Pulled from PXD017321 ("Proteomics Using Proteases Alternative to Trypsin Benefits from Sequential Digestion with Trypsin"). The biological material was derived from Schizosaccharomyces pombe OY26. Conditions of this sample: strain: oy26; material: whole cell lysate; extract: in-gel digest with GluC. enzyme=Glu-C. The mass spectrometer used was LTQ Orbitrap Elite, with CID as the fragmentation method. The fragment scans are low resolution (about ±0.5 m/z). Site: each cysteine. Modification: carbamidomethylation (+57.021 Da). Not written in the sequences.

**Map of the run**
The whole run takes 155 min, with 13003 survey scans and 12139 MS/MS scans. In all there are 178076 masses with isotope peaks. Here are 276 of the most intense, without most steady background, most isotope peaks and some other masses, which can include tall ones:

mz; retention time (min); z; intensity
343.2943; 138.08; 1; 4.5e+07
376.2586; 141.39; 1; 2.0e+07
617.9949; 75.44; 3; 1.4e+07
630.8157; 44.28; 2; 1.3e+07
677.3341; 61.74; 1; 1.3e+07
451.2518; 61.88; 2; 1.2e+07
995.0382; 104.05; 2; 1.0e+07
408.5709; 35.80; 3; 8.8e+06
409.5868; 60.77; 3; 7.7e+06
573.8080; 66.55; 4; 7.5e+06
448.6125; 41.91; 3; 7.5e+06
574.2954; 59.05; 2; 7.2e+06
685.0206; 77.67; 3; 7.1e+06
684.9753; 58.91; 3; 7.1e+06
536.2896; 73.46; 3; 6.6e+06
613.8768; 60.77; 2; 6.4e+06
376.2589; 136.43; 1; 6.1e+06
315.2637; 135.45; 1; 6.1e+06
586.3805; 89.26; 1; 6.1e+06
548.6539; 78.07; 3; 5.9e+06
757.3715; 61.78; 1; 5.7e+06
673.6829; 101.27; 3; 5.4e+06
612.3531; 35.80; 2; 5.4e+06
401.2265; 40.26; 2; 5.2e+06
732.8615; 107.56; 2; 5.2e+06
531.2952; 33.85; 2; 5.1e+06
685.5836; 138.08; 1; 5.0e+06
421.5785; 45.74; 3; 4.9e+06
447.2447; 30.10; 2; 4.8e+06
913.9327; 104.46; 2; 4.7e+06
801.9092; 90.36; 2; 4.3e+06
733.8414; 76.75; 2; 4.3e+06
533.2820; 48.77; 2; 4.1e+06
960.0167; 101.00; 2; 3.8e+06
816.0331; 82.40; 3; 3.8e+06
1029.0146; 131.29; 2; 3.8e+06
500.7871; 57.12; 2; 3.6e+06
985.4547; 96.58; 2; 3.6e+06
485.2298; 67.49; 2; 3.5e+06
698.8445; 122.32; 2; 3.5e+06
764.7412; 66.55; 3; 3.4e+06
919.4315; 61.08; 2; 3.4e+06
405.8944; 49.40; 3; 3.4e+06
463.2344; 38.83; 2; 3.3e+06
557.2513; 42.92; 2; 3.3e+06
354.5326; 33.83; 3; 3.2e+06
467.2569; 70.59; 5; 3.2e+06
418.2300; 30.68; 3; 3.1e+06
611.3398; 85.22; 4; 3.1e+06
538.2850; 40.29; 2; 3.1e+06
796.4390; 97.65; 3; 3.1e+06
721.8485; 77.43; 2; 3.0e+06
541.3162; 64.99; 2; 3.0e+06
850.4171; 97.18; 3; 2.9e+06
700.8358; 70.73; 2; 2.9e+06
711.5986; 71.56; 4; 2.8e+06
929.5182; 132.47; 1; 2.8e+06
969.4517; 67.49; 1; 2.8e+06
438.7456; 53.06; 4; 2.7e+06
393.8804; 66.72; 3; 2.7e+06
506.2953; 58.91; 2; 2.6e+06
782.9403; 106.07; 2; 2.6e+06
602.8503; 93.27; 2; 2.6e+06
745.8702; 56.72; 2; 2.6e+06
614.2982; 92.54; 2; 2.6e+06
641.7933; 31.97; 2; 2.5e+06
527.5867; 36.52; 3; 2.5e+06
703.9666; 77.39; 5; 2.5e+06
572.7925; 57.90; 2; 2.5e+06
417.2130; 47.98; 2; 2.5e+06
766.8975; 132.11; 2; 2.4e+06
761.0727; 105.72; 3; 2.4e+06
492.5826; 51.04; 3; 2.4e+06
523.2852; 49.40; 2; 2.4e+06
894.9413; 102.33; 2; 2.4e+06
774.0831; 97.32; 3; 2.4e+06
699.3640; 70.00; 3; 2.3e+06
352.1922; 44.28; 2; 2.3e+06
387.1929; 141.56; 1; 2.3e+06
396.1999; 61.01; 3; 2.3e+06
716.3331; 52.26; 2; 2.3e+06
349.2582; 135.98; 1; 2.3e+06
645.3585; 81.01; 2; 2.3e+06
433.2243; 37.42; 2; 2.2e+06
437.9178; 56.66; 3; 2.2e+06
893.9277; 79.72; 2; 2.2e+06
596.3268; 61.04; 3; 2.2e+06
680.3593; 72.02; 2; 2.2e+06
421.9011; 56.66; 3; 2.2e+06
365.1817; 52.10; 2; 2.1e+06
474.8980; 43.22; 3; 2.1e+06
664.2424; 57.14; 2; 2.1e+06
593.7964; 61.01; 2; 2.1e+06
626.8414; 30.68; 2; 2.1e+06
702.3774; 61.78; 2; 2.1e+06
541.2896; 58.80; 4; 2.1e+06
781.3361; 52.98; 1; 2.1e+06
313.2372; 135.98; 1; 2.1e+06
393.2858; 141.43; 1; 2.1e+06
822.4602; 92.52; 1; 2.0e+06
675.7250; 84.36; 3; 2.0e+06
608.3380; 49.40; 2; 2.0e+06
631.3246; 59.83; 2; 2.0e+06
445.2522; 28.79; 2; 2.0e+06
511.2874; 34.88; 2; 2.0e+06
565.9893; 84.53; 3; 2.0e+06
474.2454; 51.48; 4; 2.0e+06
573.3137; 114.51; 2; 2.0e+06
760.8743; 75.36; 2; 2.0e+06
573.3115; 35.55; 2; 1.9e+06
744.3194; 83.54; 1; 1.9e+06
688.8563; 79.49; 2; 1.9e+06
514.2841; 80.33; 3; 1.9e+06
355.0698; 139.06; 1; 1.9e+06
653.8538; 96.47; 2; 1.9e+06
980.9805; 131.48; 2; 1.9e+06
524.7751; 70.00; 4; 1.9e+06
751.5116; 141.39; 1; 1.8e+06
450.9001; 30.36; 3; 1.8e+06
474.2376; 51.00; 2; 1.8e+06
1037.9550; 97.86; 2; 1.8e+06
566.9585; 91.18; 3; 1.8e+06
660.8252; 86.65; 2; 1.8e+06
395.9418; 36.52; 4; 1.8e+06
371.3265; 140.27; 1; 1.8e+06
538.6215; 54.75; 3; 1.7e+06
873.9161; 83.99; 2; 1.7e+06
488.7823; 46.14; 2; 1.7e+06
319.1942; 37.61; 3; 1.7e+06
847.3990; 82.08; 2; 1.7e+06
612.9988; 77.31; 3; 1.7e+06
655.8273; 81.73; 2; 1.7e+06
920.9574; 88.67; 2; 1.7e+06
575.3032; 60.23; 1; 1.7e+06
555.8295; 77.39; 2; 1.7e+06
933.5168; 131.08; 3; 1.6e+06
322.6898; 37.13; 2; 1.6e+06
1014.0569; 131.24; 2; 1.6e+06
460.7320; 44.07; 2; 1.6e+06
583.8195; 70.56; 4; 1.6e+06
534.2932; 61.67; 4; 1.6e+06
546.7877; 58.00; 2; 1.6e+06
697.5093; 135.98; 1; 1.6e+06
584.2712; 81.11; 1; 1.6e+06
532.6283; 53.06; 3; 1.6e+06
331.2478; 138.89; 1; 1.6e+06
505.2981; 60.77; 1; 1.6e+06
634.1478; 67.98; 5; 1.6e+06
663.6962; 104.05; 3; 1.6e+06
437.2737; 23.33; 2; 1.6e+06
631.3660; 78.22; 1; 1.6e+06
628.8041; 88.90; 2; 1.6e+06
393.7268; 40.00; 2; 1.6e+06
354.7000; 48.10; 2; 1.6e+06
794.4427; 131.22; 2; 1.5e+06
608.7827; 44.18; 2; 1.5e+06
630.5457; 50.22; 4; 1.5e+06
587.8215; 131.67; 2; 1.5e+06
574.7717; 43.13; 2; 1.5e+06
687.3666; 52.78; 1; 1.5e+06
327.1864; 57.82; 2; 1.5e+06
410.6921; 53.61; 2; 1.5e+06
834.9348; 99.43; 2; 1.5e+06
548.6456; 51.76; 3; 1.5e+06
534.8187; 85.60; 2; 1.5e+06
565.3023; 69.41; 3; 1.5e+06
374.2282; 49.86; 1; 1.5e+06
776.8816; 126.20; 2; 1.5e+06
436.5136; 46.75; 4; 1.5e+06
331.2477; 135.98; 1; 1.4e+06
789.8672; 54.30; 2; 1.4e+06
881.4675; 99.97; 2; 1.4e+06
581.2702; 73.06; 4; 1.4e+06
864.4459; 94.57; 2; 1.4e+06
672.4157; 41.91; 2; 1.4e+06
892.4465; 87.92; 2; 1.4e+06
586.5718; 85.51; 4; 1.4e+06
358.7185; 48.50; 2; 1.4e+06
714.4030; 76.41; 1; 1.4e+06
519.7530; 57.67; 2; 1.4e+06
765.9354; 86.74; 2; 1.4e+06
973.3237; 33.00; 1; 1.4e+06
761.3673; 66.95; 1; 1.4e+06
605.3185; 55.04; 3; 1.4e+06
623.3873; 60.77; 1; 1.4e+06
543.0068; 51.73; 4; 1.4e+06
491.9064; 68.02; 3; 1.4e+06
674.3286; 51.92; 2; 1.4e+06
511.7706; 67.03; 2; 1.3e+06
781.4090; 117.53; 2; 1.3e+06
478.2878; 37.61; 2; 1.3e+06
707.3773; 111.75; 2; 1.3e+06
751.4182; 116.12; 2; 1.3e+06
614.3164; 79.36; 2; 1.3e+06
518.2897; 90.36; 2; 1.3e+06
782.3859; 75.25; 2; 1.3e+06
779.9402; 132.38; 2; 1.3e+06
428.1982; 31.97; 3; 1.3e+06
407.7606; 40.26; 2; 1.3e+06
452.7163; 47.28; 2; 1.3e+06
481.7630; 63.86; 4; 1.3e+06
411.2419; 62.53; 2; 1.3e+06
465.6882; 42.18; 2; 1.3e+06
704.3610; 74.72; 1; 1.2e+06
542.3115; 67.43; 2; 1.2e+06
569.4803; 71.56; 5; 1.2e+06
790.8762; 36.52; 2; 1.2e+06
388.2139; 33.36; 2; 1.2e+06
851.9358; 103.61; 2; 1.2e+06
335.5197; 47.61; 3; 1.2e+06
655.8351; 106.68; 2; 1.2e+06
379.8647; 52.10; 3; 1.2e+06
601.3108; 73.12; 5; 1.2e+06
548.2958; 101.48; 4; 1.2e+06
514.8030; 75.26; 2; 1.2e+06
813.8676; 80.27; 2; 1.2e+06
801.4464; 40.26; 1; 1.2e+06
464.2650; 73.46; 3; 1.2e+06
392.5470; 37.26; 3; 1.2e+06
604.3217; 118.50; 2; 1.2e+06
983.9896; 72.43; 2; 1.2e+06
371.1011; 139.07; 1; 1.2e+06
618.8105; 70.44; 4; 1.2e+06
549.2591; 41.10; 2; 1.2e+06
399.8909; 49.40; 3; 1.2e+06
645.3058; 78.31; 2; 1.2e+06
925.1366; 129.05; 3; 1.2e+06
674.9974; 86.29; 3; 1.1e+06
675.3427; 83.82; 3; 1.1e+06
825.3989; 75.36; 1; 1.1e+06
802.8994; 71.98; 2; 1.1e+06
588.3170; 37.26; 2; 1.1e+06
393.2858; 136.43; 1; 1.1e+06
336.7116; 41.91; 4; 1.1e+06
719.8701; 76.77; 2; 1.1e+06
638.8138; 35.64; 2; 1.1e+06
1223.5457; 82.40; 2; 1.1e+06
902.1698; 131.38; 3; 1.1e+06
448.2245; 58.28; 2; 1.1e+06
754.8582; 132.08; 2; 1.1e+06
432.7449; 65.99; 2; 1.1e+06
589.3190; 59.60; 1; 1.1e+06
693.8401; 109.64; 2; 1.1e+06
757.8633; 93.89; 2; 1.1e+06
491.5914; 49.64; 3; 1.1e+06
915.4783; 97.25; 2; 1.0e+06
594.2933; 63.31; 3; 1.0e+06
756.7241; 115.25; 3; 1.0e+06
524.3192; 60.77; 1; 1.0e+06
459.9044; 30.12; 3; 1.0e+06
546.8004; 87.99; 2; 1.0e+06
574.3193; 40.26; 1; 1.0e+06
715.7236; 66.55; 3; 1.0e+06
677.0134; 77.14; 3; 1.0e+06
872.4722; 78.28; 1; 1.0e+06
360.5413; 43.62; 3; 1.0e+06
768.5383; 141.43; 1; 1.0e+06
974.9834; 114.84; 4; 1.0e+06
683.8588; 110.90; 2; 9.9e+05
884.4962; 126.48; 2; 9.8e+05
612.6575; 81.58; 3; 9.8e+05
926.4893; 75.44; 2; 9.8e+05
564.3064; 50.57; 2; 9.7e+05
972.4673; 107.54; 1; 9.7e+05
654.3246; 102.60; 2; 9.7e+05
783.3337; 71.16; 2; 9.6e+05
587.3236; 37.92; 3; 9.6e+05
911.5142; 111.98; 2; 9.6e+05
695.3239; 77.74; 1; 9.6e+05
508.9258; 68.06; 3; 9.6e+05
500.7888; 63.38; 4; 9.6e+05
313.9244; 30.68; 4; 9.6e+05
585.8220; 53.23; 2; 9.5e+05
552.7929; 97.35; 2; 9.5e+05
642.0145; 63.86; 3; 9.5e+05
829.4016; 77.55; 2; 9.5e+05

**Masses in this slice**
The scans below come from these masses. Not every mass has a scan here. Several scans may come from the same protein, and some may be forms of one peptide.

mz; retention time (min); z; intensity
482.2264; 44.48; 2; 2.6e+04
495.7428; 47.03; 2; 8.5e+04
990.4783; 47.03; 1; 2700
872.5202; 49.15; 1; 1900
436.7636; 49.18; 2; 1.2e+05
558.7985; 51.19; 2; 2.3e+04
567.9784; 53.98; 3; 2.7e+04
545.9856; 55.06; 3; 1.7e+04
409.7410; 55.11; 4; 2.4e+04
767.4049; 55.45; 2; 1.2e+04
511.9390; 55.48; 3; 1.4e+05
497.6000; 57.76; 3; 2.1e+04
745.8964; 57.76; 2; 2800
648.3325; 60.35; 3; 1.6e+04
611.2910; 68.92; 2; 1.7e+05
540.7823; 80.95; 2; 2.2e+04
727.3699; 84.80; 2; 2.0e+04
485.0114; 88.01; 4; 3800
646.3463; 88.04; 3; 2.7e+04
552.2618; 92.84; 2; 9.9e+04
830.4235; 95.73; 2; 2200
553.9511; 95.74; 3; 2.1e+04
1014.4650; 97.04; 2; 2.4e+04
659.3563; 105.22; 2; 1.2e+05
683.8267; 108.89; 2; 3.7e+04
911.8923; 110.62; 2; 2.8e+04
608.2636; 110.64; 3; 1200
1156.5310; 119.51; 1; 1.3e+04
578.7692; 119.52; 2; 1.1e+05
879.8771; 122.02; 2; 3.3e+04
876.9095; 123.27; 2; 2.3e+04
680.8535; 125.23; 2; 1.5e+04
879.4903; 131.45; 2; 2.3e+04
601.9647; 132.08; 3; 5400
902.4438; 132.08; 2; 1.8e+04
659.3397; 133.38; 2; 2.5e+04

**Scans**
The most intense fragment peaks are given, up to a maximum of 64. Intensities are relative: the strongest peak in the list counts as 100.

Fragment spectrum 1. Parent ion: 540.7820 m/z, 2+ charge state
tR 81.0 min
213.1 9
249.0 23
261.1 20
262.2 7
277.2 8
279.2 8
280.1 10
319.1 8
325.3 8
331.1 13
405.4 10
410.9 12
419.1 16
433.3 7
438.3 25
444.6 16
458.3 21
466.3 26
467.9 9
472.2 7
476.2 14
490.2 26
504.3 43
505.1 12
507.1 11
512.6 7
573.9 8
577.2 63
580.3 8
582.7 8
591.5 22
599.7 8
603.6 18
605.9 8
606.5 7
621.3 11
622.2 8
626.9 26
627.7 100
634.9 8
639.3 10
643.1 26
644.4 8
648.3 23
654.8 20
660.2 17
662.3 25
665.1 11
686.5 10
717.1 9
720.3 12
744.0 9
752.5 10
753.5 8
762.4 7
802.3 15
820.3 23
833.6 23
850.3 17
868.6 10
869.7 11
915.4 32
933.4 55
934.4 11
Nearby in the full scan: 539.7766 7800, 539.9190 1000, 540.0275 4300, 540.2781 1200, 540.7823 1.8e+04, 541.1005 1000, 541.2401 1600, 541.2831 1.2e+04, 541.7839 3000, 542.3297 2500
Labelled peaks: 261.1 y2, 419.1 y4, 490.2 y5, 577.2 y6, 648.3 y7, 213.1 b2, 433.3 b4, 504.3 b5, 662.3 b7, 820.3 b9, 933.4 b10, 472.2 y5-H2O, 644.4 b7-H2O, 802.3 b9-H2O, 915.4 b10-H2O, 505.1 b5 M+1, 934.4 b10 M+1
First choice: LVGYASAGTIE, secure
Source protein: Acetyl-CoA carboxylase (cut6, P78820)

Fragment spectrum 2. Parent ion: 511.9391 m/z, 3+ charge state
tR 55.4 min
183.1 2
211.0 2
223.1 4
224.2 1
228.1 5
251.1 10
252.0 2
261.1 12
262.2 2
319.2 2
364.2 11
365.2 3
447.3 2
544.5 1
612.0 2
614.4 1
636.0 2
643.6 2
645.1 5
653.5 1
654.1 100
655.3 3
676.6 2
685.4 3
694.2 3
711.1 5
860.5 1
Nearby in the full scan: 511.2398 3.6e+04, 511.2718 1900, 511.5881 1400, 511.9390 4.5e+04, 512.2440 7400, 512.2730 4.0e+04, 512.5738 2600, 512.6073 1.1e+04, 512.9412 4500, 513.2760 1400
Labelled peaks: 654.1 y11++, 711.1 y12++, 228.1 b2, 643.6 b11++
First choice: LNPRLQVEHPTTE, probable
Source protein: Acetyl-CoA carboxylase (cut6, P78820)

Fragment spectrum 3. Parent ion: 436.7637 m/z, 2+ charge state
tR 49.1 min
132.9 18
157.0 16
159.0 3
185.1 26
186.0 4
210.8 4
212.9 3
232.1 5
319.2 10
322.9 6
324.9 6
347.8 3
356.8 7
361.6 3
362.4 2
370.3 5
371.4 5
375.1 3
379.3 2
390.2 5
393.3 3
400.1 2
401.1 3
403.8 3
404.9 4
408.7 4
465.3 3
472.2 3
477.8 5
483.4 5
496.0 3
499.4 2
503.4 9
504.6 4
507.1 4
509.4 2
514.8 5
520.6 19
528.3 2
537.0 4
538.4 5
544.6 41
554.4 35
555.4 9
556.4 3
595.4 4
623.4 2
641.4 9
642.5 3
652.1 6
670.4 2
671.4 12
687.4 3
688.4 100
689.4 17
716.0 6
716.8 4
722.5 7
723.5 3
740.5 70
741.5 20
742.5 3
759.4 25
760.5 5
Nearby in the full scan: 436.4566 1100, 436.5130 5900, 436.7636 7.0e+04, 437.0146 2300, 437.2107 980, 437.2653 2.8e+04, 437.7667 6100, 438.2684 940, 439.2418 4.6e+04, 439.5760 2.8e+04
Labelled peaks: 132.9 y1, 232.1 y2, 319.2 y3, 390.2 y4, 503.4 y5, 688.4 y7, 759.4 y8, 185.1 b2, 370.3 b4, 483.4 b5, 554.4 b6, 641.4 b7, 740.5 b8, 670.4 y7-H2O, 671.4 y7-NH3, 465.3 b5-H2O, 623.4 b7-H2O, 722.5 b8-H2O, 157.0 a2, 555.4 b6 M+1, 642.5 b7 M+1, 689.4 y7 M+1, 741.5 b8 M+1, 760.5 y8 M+1
First choice: LAGKLASVN, secure
Source protein: Acetyl-CoA carboxylase (cut6, P78820)

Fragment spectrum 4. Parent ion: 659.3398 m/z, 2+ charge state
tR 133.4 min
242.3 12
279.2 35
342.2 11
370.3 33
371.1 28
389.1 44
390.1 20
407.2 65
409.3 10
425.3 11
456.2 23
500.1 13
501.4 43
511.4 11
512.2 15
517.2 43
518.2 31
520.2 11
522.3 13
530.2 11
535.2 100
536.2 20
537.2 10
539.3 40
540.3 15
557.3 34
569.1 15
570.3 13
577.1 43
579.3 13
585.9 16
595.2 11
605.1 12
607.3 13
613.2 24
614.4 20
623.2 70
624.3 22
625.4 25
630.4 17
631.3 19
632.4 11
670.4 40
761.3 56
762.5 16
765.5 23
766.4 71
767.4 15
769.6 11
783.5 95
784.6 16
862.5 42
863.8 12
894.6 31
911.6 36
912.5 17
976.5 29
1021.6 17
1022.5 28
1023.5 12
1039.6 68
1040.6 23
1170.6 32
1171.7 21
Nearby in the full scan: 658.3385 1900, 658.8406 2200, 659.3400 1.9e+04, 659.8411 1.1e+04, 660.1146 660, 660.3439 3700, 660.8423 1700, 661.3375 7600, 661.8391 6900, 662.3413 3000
Labelled peaks: 279.2 y2, 407.2 y3, 535.2 y4, 761.3 y6, 862.5 y7, 976.5 y8, 342.2 b3, 456.2 b4, 557.3 b5, 670.4 b6, 783.5 b7, 911.6 b8, 1039.6 b9, 1170.6 b10, 630.4 y5-H2O, 631.3 y5-NH3, 539.3 b5-H2O, 765.5 b7-H2O, 766.4 b7-NH3, 1021.6 b9-H2O, 1022.5 b9-NH3, 536.2 y4 M+1, 762.5 y6 M+1, 767.4 b7-NH3 M+1, 784.6 b7 M+1, 912.5 b8 M+1, 1023.5 b9-NH3 M+1, 1040.6 b9 M+1, 1171.7 b10 M+1
First choice: DLLNTLLQQME, secure
Source protein: Ubiquitin thioesterase otu2 (otu2, Q9UUK3)

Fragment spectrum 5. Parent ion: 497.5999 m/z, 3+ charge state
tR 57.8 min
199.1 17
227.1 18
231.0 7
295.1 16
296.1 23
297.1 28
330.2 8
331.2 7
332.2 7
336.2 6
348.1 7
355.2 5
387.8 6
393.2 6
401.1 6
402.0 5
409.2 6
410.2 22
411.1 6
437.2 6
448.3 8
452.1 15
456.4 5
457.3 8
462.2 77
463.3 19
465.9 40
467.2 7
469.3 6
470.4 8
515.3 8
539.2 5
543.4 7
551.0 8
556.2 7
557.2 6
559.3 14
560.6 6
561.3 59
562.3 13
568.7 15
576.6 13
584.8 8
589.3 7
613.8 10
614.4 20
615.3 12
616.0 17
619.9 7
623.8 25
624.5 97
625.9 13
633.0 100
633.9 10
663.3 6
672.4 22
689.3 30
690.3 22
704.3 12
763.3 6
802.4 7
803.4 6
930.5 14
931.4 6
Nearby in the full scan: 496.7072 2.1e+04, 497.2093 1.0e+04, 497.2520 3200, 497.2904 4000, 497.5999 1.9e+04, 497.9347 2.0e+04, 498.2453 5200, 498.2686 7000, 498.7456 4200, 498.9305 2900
Labelled peaks: 462.2 y4, 561.3 y5, 689.3 y6, 568.7 y10++, 633.0 y11++, 227.1 b2, 355.2 b3, 802.4 b7, 930.5 b8, 465.9 b8++, 515.3 b9++, 672.4 b12++, 336.2 y6-H2O++, 467.2 y8-H2O++, 623.8 y11-H2O++, 199.1 a2, 463.3 y4 M+1, 562.3 y5 M+1, 931.4 b8 M+1
First choice: ILQKGDFQVGEKE, secure
Source protein: Ribosome maturation protein sdo1 (sdo1, O14179)

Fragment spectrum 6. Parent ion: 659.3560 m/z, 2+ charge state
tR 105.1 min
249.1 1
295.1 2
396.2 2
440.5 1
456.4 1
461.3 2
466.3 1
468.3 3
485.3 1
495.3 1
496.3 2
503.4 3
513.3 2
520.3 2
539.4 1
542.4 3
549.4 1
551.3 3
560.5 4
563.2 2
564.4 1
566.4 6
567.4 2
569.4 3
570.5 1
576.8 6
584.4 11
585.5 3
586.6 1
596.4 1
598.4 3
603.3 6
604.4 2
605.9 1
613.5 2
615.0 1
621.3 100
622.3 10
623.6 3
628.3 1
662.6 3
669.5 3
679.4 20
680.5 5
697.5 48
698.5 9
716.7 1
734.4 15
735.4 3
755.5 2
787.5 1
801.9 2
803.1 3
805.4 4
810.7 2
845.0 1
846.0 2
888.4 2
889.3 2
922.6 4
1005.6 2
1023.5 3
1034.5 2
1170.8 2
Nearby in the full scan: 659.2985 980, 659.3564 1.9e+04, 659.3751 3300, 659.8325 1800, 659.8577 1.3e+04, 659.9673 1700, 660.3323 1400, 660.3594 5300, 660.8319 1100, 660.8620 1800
Labelled peaks: 295.1 y2, 396.2 y3, 621.3 y5, 734.4 y6, 805.4 y7, 513.3 b5, 584.4 b6, 697.5 b7, 922.6 b9, 1023.5 b10, 1170.8 b11, 603.3 y5-H2O, 566.4 b6-H2O, 679.4 b7-H2O, 1005.6 b10-H2O, 669.5 a7, 585.5 b6 M+1, 622.3 y5 M+1, 698.5 b7 M+1, 735.4 y6 M+1
First choice: VALTQALPQTFE, secure
Source protein: Uncharacterized hydrolase C215.10 (SPBC215.10, O94314)

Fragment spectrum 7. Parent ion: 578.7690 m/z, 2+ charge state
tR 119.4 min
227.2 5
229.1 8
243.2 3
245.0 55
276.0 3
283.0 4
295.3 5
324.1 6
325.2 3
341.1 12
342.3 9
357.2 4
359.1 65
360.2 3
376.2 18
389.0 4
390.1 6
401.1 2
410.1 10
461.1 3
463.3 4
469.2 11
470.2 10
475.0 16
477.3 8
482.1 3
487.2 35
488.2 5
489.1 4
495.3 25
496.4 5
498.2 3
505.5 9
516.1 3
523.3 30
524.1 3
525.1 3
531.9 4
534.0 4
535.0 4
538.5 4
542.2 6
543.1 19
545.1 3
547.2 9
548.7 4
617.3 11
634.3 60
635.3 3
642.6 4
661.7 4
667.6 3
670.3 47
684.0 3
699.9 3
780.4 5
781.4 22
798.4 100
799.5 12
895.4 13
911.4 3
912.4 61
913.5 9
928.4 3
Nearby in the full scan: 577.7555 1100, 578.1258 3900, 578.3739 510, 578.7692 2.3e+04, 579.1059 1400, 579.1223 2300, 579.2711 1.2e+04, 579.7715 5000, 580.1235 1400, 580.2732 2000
Labelled peaks: 245.0 y2, 359.1 y3, 487.2 y4, 634.3 y5, 781.4 y6, 928.4 y7, 229.1 b2, 376.2 b3, 523.3 b4, 670.3 b5, 798.4 b6, 912.4 b7, 227.2 y2-H2O, 341.1 y3-H2O, 469.2 y4-H2O, 617.3 y5-NH3, 911.4 y7-NH3, 780.4 b6-H2O, 895.4 b7-NH3, 495.3 a4, 360.2 y3 M+1, 488.2 y4 M+1, 524.1 b4 M+1, 635.3 y5 M+1, 799.5 b6 M+1, 913.5 b7 M+1
First choice: IDFFFQNPE, secure
Source protein: Acetyl-CoA carboxylase (cut6, P78820)

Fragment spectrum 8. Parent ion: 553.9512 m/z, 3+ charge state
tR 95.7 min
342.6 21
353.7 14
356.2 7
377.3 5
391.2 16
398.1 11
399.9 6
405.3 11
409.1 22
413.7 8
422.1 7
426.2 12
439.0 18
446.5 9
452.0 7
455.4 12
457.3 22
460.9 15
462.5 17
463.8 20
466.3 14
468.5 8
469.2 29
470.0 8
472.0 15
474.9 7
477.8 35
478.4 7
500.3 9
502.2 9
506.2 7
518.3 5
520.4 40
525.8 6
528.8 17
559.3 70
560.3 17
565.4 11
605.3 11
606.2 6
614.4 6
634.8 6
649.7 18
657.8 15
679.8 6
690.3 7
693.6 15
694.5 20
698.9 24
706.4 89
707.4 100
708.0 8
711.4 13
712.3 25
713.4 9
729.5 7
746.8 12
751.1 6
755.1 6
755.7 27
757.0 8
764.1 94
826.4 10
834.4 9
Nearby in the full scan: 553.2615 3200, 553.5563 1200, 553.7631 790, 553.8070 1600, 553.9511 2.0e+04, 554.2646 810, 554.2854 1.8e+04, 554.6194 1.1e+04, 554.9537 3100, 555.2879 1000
Labelled peaks: 502.2 y4, 559.3 y5, 706.4 y6, 353.7 y6++, 834.4 y7, 474.9 y8++, 757.0 y12++, 565.4 b4, 712.3 b5, 826.4 b6, 413.7 b6++, 477.8 b7++, 657.8 b10++, 707.4 b11++, 764.1 b12++, 560.3 y5 M+1, 713.4 b5 M+1
First choice: FRNFFNQFGRVLD, secure
Source protein: Uncharacterized RNA-binding protein C660.15 (SPBC660.15, O94432)

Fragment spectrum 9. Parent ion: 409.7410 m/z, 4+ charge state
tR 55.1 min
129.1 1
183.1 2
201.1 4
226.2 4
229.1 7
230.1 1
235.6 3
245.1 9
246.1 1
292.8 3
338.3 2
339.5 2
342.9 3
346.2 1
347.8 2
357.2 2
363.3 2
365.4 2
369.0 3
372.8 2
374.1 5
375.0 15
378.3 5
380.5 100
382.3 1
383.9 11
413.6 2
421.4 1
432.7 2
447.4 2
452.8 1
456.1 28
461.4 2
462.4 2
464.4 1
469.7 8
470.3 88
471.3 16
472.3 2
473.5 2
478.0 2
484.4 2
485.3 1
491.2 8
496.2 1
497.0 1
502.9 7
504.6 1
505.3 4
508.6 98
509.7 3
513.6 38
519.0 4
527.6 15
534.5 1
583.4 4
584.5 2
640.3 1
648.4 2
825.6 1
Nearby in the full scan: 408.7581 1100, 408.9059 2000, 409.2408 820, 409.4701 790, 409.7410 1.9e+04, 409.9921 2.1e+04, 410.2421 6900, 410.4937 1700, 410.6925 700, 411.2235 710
Labelled peaks: 245.1 y2, 470.3 y4, 235.6 y4++, 583.4 y5, 508.6 y13+++, 229.1 b2, 456.1 b4, 478.0 b8++, 527.6 b9++, 201.1 a2, 383.9 b10-H2O+++ or b10-NH3+++, 471.3 y4 M+1
First choice: IDINQKKNVLPKPE, secure
Source protein: Uncharacterized hydrolase C215.10 (SPBC215.10, O94314)

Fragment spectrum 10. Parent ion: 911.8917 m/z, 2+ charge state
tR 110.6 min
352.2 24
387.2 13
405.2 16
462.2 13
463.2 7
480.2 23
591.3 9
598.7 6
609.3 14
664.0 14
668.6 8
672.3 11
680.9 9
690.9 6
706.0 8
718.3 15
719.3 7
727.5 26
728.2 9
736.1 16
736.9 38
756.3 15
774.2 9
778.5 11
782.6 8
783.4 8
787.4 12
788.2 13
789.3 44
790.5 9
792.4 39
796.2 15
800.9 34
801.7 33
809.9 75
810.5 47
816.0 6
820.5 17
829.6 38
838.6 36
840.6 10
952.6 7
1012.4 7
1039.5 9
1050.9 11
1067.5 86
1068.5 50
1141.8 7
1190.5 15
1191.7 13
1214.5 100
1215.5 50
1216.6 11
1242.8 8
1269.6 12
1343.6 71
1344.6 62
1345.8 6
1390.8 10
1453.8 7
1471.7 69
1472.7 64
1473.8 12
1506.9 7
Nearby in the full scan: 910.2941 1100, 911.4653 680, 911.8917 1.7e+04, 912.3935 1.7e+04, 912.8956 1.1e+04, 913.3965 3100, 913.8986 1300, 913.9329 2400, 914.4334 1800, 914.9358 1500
Labelled peaks: 352.2 y3, 480.2 y4, 609.3 y5, 756.3 y6, 1190.5 y9, 789.3 b7, 1067.5 b9, 1214.5 b10, 1343.6 b11, 672.3 b11++, 1471.7 b12, 809.9 b13++, 838.6 b14++, 462.2 y4-H2O, 591.3 y5-H2O, 1453.8 b12-H2O, 405.2 a4, 1039.5 a9, 790.5 b7 M+1, 1068.5 b9 M+1, 1191.7 y9 M+1, 1215.5 b10 M+1, 1344.6 b11 M+1, 1472.7 b12 M+1
First choice: TTDDSLRDYFEQFGE, secure
Source protein: Uncharacterized RNA-binding protein C660.15 (SPBC660.15, O94432)

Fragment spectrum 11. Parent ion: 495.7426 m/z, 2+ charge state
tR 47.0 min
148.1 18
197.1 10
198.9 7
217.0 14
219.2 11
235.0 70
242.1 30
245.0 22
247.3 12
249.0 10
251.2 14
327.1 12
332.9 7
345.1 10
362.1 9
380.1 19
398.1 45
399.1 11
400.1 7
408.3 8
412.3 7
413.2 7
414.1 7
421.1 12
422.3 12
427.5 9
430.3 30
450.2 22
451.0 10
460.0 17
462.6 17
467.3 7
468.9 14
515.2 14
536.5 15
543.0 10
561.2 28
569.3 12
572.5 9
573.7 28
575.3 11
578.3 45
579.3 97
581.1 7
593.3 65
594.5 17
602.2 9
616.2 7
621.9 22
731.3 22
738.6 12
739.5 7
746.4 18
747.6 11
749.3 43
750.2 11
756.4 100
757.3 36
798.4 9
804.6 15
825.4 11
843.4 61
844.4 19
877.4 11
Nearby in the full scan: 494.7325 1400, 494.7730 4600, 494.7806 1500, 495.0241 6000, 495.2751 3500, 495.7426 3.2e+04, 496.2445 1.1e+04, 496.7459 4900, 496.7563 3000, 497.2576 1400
Labelled peaks: 148.1 y1, 235.0 y2, 398.1 y3, 561.2 y4, 749.3 y6, 877.4 y7, 242.1 b2, 430.3 b4, 593.3 b5, 756.4 b6, 843.4 b7, 217.0 y2-H2O, 380.1 y3-H2O, 412.3 b4-H2O, 413.2 b4-NH3, 575.3 b5-H2O, 825.4 b7-H2O, 399.1 y3 M+1, 594.5 b5 M+1, 750.2 y6 M+1, 757.3 b6 M+1, 844.4 b7 M+1
First choice: LKSTYYSE, secure
Source protein: Acetyl-CoA carboxylase (cut6, P78820)

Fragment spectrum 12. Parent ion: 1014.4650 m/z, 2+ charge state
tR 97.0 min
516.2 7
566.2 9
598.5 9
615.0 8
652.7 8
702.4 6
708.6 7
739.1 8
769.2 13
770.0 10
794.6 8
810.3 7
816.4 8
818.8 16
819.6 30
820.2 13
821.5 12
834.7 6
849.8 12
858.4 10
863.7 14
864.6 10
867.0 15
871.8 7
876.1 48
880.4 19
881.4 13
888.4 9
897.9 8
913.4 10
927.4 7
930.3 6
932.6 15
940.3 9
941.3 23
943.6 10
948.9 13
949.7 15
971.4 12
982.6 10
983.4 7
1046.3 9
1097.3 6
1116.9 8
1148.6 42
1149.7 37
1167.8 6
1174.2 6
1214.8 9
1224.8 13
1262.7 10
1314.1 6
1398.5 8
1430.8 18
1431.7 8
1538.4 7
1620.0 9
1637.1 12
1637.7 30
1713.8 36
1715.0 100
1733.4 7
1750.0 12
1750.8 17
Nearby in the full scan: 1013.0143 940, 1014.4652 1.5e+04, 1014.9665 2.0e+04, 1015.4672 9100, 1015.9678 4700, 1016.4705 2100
Labelled peaks: 1148.6 y10, 1262.7 y11, 1430.8 y13, 1713.8 y16, 598.5 b6, 880.4 b9, 1750.0 b17, 881.4 b9 M+1, 1149.7 y10 M+1, 1431.7 y13 M+1
First choice: NTVPADPANPDSTEQVLME, probable
Source protein: Acetyl-CoA carboxylase (cut6, P78820)

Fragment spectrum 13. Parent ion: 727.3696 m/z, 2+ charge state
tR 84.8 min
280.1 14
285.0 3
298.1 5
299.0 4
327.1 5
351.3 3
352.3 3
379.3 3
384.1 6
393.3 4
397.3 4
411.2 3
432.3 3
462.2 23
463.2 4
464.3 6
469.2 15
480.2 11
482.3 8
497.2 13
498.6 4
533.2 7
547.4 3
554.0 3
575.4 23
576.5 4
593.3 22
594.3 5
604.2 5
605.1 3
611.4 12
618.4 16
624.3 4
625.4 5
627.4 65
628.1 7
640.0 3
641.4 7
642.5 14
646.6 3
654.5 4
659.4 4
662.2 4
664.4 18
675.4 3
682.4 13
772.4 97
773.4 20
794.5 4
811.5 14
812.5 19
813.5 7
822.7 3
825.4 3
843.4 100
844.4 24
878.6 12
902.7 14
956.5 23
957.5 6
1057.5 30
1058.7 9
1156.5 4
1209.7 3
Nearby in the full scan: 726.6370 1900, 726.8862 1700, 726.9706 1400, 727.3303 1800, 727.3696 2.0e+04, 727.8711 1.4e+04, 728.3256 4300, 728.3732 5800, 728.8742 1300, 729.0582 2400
Labelled peaks: 285.0 y2, 432.3 y3, 533.2 y4, 604.2 y5, 675.4 y6, 772.4 y7, 843.4 y8, 956.5 y9, 1057.5 y10, 1156.5 y11, 627.4 y12++, 298.1 b3, 397.3 b4, 611.4 b6, 682.4 b7, 825.4 y8-H2O, 618.4 y12-H2O++, 280.1 b3-H2O, 379.3 b4-H2O, 480.2 b5-H2O, 593.3 b6-H2O, 664.4 b7-H2O, 773.4 y7 M+1, 844.4 y8 M+1, 957.5 y9 M+1, 1058.7 y10 M+1
First choice: EAPVTIAPAATFHE, secure
Source protein: Acetyl-CoA carboxylase (cut6, P78820)

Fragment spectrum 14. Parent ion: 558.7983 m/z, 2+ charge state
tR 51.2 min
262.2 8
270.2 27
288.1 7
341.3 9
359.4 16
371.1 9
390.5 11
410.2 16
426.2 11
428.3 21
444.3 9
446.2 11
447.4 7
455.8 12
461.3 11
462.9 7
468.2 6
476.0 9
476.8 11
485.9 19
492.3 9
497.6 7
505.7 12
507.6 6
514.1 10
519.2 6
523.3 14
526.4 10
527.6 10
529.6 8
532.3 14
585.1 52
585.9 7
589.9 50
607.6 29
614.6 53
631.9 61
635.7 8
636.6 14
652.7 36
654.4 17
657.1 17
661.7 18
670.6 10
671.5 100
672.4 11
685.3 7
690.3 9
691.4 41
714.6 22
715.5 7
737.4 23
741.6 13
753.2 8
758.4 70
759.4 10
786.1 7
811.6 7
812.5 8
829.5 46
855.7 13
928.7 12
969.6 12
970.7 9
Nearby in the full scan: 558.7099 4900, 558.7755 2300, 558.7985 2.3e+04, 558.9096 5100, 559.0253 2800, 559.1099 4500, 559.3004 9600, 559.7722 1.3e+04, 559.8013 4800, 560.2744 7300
Labelled peaks: 262.2 y2, 461.3 y4, 671.5 y6, 758.4 y7, 829.5 y8, 928.7 y9, 359.4 b4, 446.2 b5, 855.7 b9, 969.6 b10, 444.3 y4-NH3, 811.6 y8-H2O, 812.5 y8-NH3, 270.2 b3-H2O, 341.3 b4-H2O, 428.3 b5-H2O or b9++, 672.4 y6 M+1, 759.4 y7 M+1, 970.7 b10 M+1
First choice: STVASPIKANE, probable
Source protein: CRAL-TRIO domain-containing protein C23B6.04c (SPCC23B6.04c, Q9UU99)

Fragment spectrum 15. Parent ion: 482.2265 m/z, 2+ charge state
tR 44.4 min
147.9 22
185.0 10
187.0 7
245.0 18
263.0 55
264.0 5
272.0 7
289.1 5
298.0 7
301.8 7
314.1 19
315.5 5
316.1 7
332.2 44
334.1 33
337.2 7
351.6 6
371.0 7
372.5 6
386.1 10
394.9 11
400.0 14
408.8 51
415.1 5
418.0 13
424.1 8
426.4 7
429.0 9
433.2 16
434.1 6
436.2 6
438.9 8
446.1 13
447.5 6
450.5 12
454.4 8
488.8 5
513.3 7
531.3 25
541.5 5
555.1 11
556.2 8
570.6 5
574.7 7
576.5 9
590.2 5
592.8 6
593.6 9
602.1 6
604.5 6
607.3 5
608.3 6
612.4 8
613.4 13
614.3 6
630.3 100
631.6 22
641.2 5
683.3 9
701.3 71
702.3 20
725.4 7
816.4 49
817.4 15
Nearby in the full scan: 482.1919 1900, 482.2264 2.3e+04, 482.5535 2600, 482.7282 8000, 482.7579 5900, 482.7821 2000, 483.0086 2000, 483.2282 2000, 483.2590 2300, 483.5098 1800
Labelled peaks: 147.9 y1, 263.0 y2, 334.1 y3, 433.2 y4, 289.1 b2, 418.0 b3, 531.3 b4, 630.3 b5, 701.3 b6, 816.4 b7, 408.8 b7++, 245.0 y2-H2O, 316.1 y3-H2O, 415.1 y4-H2O, 272.0 b2-NH3, 513.3 b4-H2O, 612.4 b5-H2O, 613.4 b5-NH3, 683.3 b6-H2O, 434.1 y4 M+1, 614.3 b5-NH3 M+1, 702.3 b6 M+1, 817.4 b7 M+1
First choice: CKELVADE, secure
Source protein: Acetyl-CoA carboxylase (cut6, P78820)

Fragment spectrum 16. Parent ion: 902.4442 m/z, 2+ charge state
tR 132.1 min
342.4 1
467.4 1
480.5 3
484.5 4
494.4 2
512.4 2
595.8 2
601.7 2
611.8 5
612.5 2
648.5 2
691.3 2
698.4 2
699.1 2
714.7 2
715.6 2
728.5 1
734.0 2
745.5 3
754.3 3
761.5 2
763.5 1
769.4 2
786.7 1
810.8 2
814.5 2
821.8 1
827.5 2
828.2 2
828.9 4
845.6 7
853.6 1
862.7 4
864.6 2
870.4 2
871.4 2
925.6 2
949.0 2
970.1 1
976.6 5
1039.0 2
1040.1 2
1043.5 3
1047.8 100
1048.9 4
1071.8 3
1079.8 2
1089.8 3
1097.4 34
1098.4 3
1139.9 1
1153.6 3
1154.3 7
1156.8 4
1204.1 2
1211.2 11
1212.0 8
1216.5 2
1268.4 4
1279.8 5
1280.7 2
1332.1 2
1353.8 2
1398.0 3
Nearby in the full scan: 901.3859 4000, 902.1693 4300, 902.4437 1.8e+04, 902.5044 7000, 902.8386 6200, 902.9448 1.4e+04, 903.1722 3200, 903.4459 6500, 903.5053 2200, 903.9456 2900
Against scan 4, this peptide measures about 486.21 Da heavier. The peaks in common include scan 4's y6, y7 and y8. Shifted by that mass: that scan's b6 to 1156.8 (b10 here), b8 to 1398.0 (b12 here).
Labelled peaks: 648.5 y5, 761.5 y6, 862.7 y7, 976.6 y8, 1089.8 y9, 715.6 b6, 1156.8 b10, 1398.0 b12, 845.6 y7-NH3, 1071.8 y9-H2O
First choice: TQQEDLLNTLLQQME, probable
Source protein: Ubiquitin thioesterase otu2 (otu2, Q9UUK3)

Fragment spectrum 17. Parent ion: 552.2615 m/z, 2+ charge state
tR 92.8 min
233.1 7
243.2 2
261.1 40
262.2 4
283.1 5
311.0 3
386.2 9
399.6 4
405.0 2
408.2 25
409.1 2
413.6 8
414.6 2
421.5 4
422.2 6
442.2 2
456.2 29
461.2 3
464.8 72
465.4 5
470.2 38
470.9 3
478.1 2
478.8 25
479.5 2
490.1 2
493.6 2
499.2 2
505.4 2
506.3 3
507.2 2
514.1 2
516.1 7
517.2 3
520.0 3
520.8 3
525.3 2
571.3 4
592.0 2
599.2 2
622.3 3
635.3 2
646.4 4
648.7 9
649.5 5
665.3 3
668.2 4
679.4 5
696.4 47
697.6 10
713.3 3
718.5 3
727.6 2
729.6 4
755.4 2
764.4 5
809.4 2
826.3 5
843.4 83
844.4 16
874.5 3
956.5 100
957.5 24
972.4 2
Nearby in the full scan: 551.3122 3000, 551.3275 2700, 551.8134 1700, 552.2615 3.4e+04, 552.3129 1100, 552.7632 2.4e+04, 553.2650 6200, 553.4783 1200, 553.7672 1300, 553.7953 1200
Labelled peaks: 261.1 y2, 408.2 y3, 571.3 y4, 718.5 y5, 874.5 y6, 386.2 b3, 696.4 b5, 843.4 b6, 956.5 b7, 478.8 b7++, 243.2 y2-H2O, 972.4 y7-NH3, 679.4 b5-NH3, 826.3 b6-NH3, 409.1 y3 M+1, 844.4 b6 M+1, 957.5 b7 M+1
First choice: NDRFYFLE, secure
Source protein: Acetyl-CoA carboxylase (cut6, P78820)

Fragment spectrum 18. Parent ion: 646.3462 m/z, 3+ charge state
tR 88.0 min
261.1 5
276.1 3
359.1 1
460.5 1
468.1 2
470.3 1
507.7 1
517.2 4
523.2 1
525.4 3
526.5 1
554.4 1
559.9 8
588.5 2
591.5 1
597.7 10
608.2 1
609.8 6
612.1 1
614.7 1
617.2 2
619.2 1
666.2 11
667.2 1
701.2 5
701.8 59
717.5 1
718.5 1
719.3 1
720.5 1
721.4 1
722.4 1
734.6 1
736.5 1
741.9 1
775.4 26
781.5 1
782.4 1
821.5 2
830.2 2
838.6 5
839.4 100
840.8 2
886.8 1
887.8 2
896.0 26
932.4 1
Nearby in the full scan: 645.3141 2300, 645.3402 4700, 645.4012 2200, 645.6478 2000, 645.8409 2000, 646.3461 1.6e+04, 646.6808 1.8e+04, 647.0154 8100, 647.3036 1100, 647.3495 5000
Labelled peaks: 261.1 y2, 525.4 b8++, 666.2 b11++, 701.8 b12++, 468.1 b12+++, 775.4 b13++, 839.4 b14++, 559.9 b14+++, 597.7 b15+++
First choice: DERIRHIEPALAFQLE, probable
Source protein: Acetyl-CoA carboxylase (cut6, P78820)

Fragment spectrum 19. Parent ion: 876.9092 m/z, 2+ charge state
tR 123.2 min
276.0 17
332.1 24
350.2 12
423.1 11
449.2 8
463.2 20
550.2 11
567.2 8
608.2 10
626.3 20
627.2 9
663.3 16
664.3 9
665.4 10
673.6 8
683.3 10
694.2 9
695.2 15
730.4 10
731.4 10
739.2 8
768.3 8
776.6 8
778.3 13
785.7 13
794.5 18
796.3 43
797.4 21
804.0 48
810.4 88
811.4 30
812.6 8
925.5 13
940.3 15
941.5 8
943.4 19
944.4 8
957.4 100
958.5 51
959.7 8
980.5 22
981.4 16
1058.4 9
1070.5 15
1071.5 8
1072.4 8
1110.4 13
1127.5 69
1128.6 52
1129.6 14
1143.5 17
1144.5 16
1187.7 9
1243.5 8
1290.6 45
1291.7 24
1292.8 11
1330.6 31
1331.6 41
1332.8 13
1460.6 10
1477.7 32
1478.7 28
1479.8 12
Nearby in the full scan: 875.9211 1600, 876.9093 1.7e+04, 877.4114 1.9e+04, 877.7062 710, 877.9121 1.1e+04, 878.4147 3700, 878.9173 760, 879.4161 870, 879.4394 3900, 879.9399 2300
Labelled peaks: 276.0 y2, 423.1 y3, 567.2 y5, 695.2 y6, 810.4 y7, 957.4 y8, 1070.5 y9, 1127.5 y10, 1290.6 y11, 350.2 b3, 463.2 b4, 626.3 b5, 683.3 b6, 796.3 b7, 943.4 b8, 1058.4 b9, 1243.5 b11, 1330.6 b12, 1477.7 b13, 739.2 b13++, 550.2 y5-NH3, 332.1 b3-H2O, 608.2 b5-H2O, 665.4 b6-H2O, 778.3 b7-H2O, 925.5 b8-H2O, 1460.6 b13-NH3, 768.3 a7, 627.2 b5 M+1, 797.4 b7 M+1, 811.4 y7 M+1, 944.4 b8 M+1, 958.5 y8 M+1, 1071.5 y9 M+1, 1128.6 y10 M+1, 1291.7 y11 M+1, 1478.7 b13 M+1
First choice: DSFLYGLFDKGSFQE, secure
Source protein: Acetyl-CoA carboxylase (cut6, P78820)

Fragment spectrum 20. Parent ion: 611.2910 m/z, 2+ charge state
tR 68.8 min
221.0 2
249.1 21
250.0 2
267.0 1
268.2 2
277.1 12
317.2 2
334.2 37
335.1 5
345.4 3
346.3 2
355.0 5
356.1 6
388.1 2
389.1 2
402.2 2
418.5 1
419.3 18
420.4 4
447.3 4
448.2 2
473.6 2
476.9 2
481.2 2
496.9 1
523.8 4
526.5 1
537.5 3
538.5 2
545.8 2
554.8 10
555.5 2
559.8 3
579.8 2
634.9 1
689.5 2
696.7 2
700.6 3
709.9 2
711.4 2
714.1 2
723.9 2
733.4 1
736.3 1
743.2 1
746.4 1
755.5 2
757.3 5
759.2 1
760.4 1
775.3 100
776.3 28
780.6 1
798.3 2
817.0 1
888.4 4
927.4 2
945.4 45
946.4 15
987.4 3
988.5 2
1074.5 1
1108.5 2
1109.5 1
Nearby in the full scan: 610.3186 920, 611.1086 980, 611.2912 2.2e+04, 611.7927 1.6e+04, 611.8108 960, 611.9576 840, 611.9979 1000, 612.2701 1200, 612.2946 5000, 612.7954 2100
Labelled peaks: 775.3 y7, 388.1 y7++, 888.4 y8, 945.4 y9, 1108.5 y10, 554.8 y10++, 277.1 b2, 334.2 b3, 447.3 b4, 987.4 b9, 757.3 y7-H2O, 249.1 a2, 419.3 a4, 448.2 b4 M+1, 776.3 y7 M+1, 946.4 y9 M+1, 988.5 b9 M+1, 1109.5 y10 M+1
First choice: LYGLPRDGDSE, secure
Source protein: Acetyl-CoA carboxylase (cut6, P78820)

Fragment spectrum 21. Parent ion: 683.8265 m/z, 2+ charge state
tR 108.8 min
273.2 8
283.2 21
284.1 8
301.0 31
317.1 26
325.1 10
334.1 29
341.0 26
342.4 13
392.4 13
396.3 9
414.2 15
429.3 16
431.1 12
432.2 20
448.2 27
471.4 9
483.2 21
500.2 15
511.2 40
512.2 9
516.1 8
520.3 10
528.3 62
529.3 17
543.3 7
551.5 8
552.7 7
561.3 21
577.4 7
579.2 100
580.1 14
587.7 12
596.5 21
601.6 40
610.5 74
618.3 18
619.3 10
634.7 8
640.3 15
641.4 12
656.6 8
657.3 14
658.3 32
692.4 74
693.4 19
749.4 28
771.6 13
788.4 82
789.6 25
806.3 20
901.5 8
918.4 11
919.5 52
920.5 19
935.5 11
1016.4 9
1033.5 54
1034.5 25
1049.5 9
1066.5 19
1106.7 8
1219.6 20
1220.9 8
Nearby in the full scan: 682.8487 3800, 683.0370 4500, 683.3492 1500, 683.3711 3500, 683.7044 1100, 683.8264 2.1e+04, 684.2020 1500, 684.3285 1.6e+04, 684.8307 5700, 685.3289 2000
Labelled peaks: 334.1 y2, 448.2 y3, 618.3 y5, 788.4 y7, 935.5 y8, 1066.5 y9, 301.0 b3, 432.2 b4, 579.2 b5, 692.4 b6, 749.4 b7, 806.3 b8, 919.5 b9, 1033.5 b10, 1219.6 b11, 610.5 b11++, 431.1 y3-NH3, 543.3 y4-H2O, 657.3 y6-H2O, 658.3 y6-NH3, 1049.5 y9-NH3, 283.2 b3-H2O, 414.2 b4-H2O, 901.5 b9-H2O, 1016.4 b10-NH3, 273.2 a3, 561.3 y4 or b5-H2O, 580.1 b5 M+1, 693.4 b6 M+1, 920.5 b9 M+1, 1034.5 b10 M+1
First choice: DGKMFIGGLNWE, secure
Source protein: Uncharacterized RNA-binding protein C660.15 (SPBC660.15, O94432)

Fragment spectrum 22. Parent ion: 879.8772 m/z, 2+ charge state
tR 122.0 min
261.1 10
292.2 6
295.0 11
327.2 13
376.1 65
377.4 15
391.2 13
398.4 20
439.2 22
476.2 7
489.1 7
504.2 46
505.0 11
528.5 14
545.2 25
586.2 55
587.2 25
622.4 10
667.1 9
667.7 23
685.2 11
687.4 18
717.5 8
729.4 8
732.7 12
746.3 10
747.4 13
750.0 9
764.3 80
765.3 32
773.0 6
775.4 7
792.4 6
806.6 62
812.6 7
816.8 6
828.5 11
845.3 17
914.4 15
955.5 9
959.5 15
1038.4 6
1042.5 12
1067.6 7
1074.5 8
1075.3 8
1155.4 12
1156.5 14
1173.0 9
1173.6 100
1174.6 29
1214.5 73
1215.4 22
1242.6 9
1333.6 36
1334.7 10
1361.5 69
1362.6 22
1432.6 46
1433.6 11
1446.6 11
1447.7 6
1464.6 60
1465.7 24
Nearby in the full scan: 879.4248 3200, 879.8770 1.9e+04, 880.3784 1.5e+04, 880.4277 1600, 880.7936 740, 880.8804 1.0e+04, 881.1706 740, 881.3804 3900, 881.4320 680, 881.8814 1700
Labelled peaks: 295.0 y2, 586.2 y4, 685.2 y5, 914.4 y7, 1042.5 y9, 1214.5 y11, 1361.5 y12, 1432.6 y13, 327.2 b3, 398.4 b4, 545.2 b5, 717.5 b7, 845.3 b9, 959.5 b10, 1074.5 b11, 1173.6 b12, 1333.6 b13, 1464.6 b14, 828.5 b9-NH3, 1156.5 b12-NH3, 1446.6 b14-H2O, 587.2 y4 M+1, 1174.6 b12 M+1, 1215.4 y11 M+1, 1334.7 b13 M+1, 1362.6 y12 M+1, 1433.6 y13 M+1, 1465.7 b14 M+1
First choice: NVLAFGDGANDVCMFE, secure
Source protein: Uncharacterized hydrolase C215.10 (SPBC215.10, O94314)

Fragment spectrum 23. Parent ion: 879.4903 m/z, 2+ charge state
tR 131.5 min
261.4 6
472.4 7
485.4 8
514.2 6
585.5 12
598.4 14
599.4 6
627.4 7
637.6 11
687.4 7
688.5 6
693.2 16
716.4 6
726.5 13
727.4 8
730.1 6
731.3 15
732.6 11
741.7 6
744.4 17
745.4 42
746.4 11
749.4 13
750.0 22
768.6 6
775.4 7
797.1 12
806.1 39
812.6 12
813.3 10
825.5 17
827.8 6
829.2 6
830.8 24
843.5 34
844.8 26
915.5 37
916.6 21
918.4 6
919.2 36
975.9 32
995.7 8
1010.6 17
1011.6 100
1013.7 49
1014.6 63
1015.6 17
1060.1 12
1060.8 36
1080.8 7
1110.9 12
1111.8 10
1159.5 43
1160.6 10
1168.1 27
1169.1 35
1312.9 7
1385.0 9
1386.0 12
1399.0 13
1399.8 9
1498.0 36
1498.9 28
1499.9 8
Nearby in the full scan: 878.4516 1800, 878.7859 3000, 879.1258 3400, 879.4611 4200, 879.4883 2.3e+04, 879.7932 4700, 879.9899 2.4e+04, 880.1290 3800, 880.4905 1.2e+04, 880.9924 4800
Labelled peaks: 745.4 y7, 915.5 y9, 1014.6 y10, 1399.0 y14, 744.4 b7, 843.5 b8, 1013.7 b10, 1498.0 b15, 485.4 y5-NH3, 726.5 b7-H2O, 825.5 b8-H2O, 995.7 b10-H2O, 716.4 a7, 746.4 y7 M+1, 916.6 y9 M+1, 1015.6 y10 M+1, 1399.8 y14 M+1, 1498.9 b15 M+1
First choice: VIFSPSIVGIDQAGILE, probable
Source protein: Actin-like protein arp5 (arp5, Q9Y7X8)

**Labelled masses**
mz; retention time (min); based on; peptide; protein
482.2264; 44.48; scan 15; CKELVADE; cut6
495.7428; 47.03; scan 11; LKSTYYSE; cut6
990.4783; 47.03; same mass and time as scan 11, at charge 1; LKSTYYSE; cut6
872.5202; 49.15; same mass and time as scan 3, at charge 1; LAGKLASVN; cut6
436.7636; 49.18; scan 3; LAGKLASVN; cut6
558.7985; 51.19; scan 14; STVASPIKANE; SPCC23B6.04c
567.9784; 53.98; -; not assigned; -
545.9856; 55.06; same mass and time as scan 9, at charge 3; IDINQKKNVLPKPE; SPBC215.10
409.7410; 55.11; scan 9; IDINQKKNVLPKPE; SPBC215.10
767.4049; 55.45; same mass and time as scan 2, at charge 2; LNPRLQVEHPTTE; cut6
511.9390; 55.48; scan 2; LNPRLQVEHPTTE; cut6
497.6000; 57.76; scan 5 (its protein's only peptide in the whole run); ILQKGDFQVGEKE; sdo1 (rests on one peptide)
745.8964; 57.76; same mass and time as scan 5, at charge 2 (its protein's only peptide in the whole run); ILQKGDFQVGEKE; sdo1 (rests on one peptide)
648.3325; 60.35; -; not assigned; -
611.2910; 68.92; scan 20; LYGLPRDGDSE; cut6
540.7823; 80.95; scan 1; LVGYASAGTIE; cut6
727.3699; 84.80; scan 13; EAPVTIAPAATFHE; cut6
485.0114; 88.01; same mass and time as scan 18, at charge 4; DERIRHIEPALAFQLE; cut6
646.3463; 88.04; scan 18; DERIRHIEPALAFQLE; cut6
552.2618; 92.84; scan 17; NDRFYFLE; cut6
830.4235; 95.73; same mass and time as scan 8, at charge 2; FRNFFNQFGRVLD; SPBC660.15
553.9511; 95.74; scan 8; FRNFFNQFGRVLD; SPBC660.15
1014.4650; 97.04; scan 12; NTVPADPANPDSTEQVLME; cut6
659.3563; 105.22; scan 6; VALTQALPQTFE; SPBC215.10
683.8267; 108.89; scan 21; DGKMFIGGLNWE; SPBC660.15
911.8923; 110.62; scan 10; TTDDSLRDYFEQFGE; SPBC660.15
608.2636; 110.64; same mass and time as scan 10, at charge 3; TTDDSLRDYFEQFGE; SPBC660.15
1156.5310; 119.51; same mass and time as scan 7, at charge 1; IDFFFQNPE; cut6
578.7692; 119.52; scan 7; IDFFFQNPE; cut6
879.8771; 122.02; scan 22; NVLAFGDGANDVCMFE; SPBC215.10
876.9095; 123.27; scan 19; DSFLYGLFDKGSFQE; cut6
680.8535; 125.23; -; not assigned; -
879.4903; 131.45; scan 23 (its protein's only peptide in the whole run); VIFSPSIVGIDQAGILE; arp5 (rests on one peptide)
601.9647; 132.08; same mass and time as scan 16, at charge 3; TQQEDLLNTLLQQME; otu2
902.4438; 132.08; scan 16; TQQEDLLNTLLQQME; otu2
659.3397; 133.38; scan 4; DLLNTLLQQME; otu2

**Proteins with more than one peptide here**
- Scans 1, 2, 3, 7, 11, 12, 13, 15, 17, 18, 19 and 20: 12 peptides of Acetyl-CoA carboxylase (cut6, P78820). These scans cover residues 341-354, 365-375, 382-402, 431-450, 1324-1339, 1580-1587, 1894-1908, 1941-1959, 2233-2240 and 2272-2280 of its 2280 residues.
- Scans 4 and 16: 2 peptides of Ubiquitin thioesterase otu2 (otu2, Q9UUK3). These scans cover residues 69-83 of its 300 residues.
- Scans 6, 9 and 22: 3 peptides of Uncharacterized hydrolase C215.10 (SPBC215.10, O94314). These scans cover residues 6-19, 202-213 and 240-255 of its 302 residues.
- Scans 8, 10 and 21: 3 peptides of Uncharacterized RNA-binding protein C660.15 (SPBC660.15, O94432). These scans cover residues 162-188 and 263-275 of its 474 residues.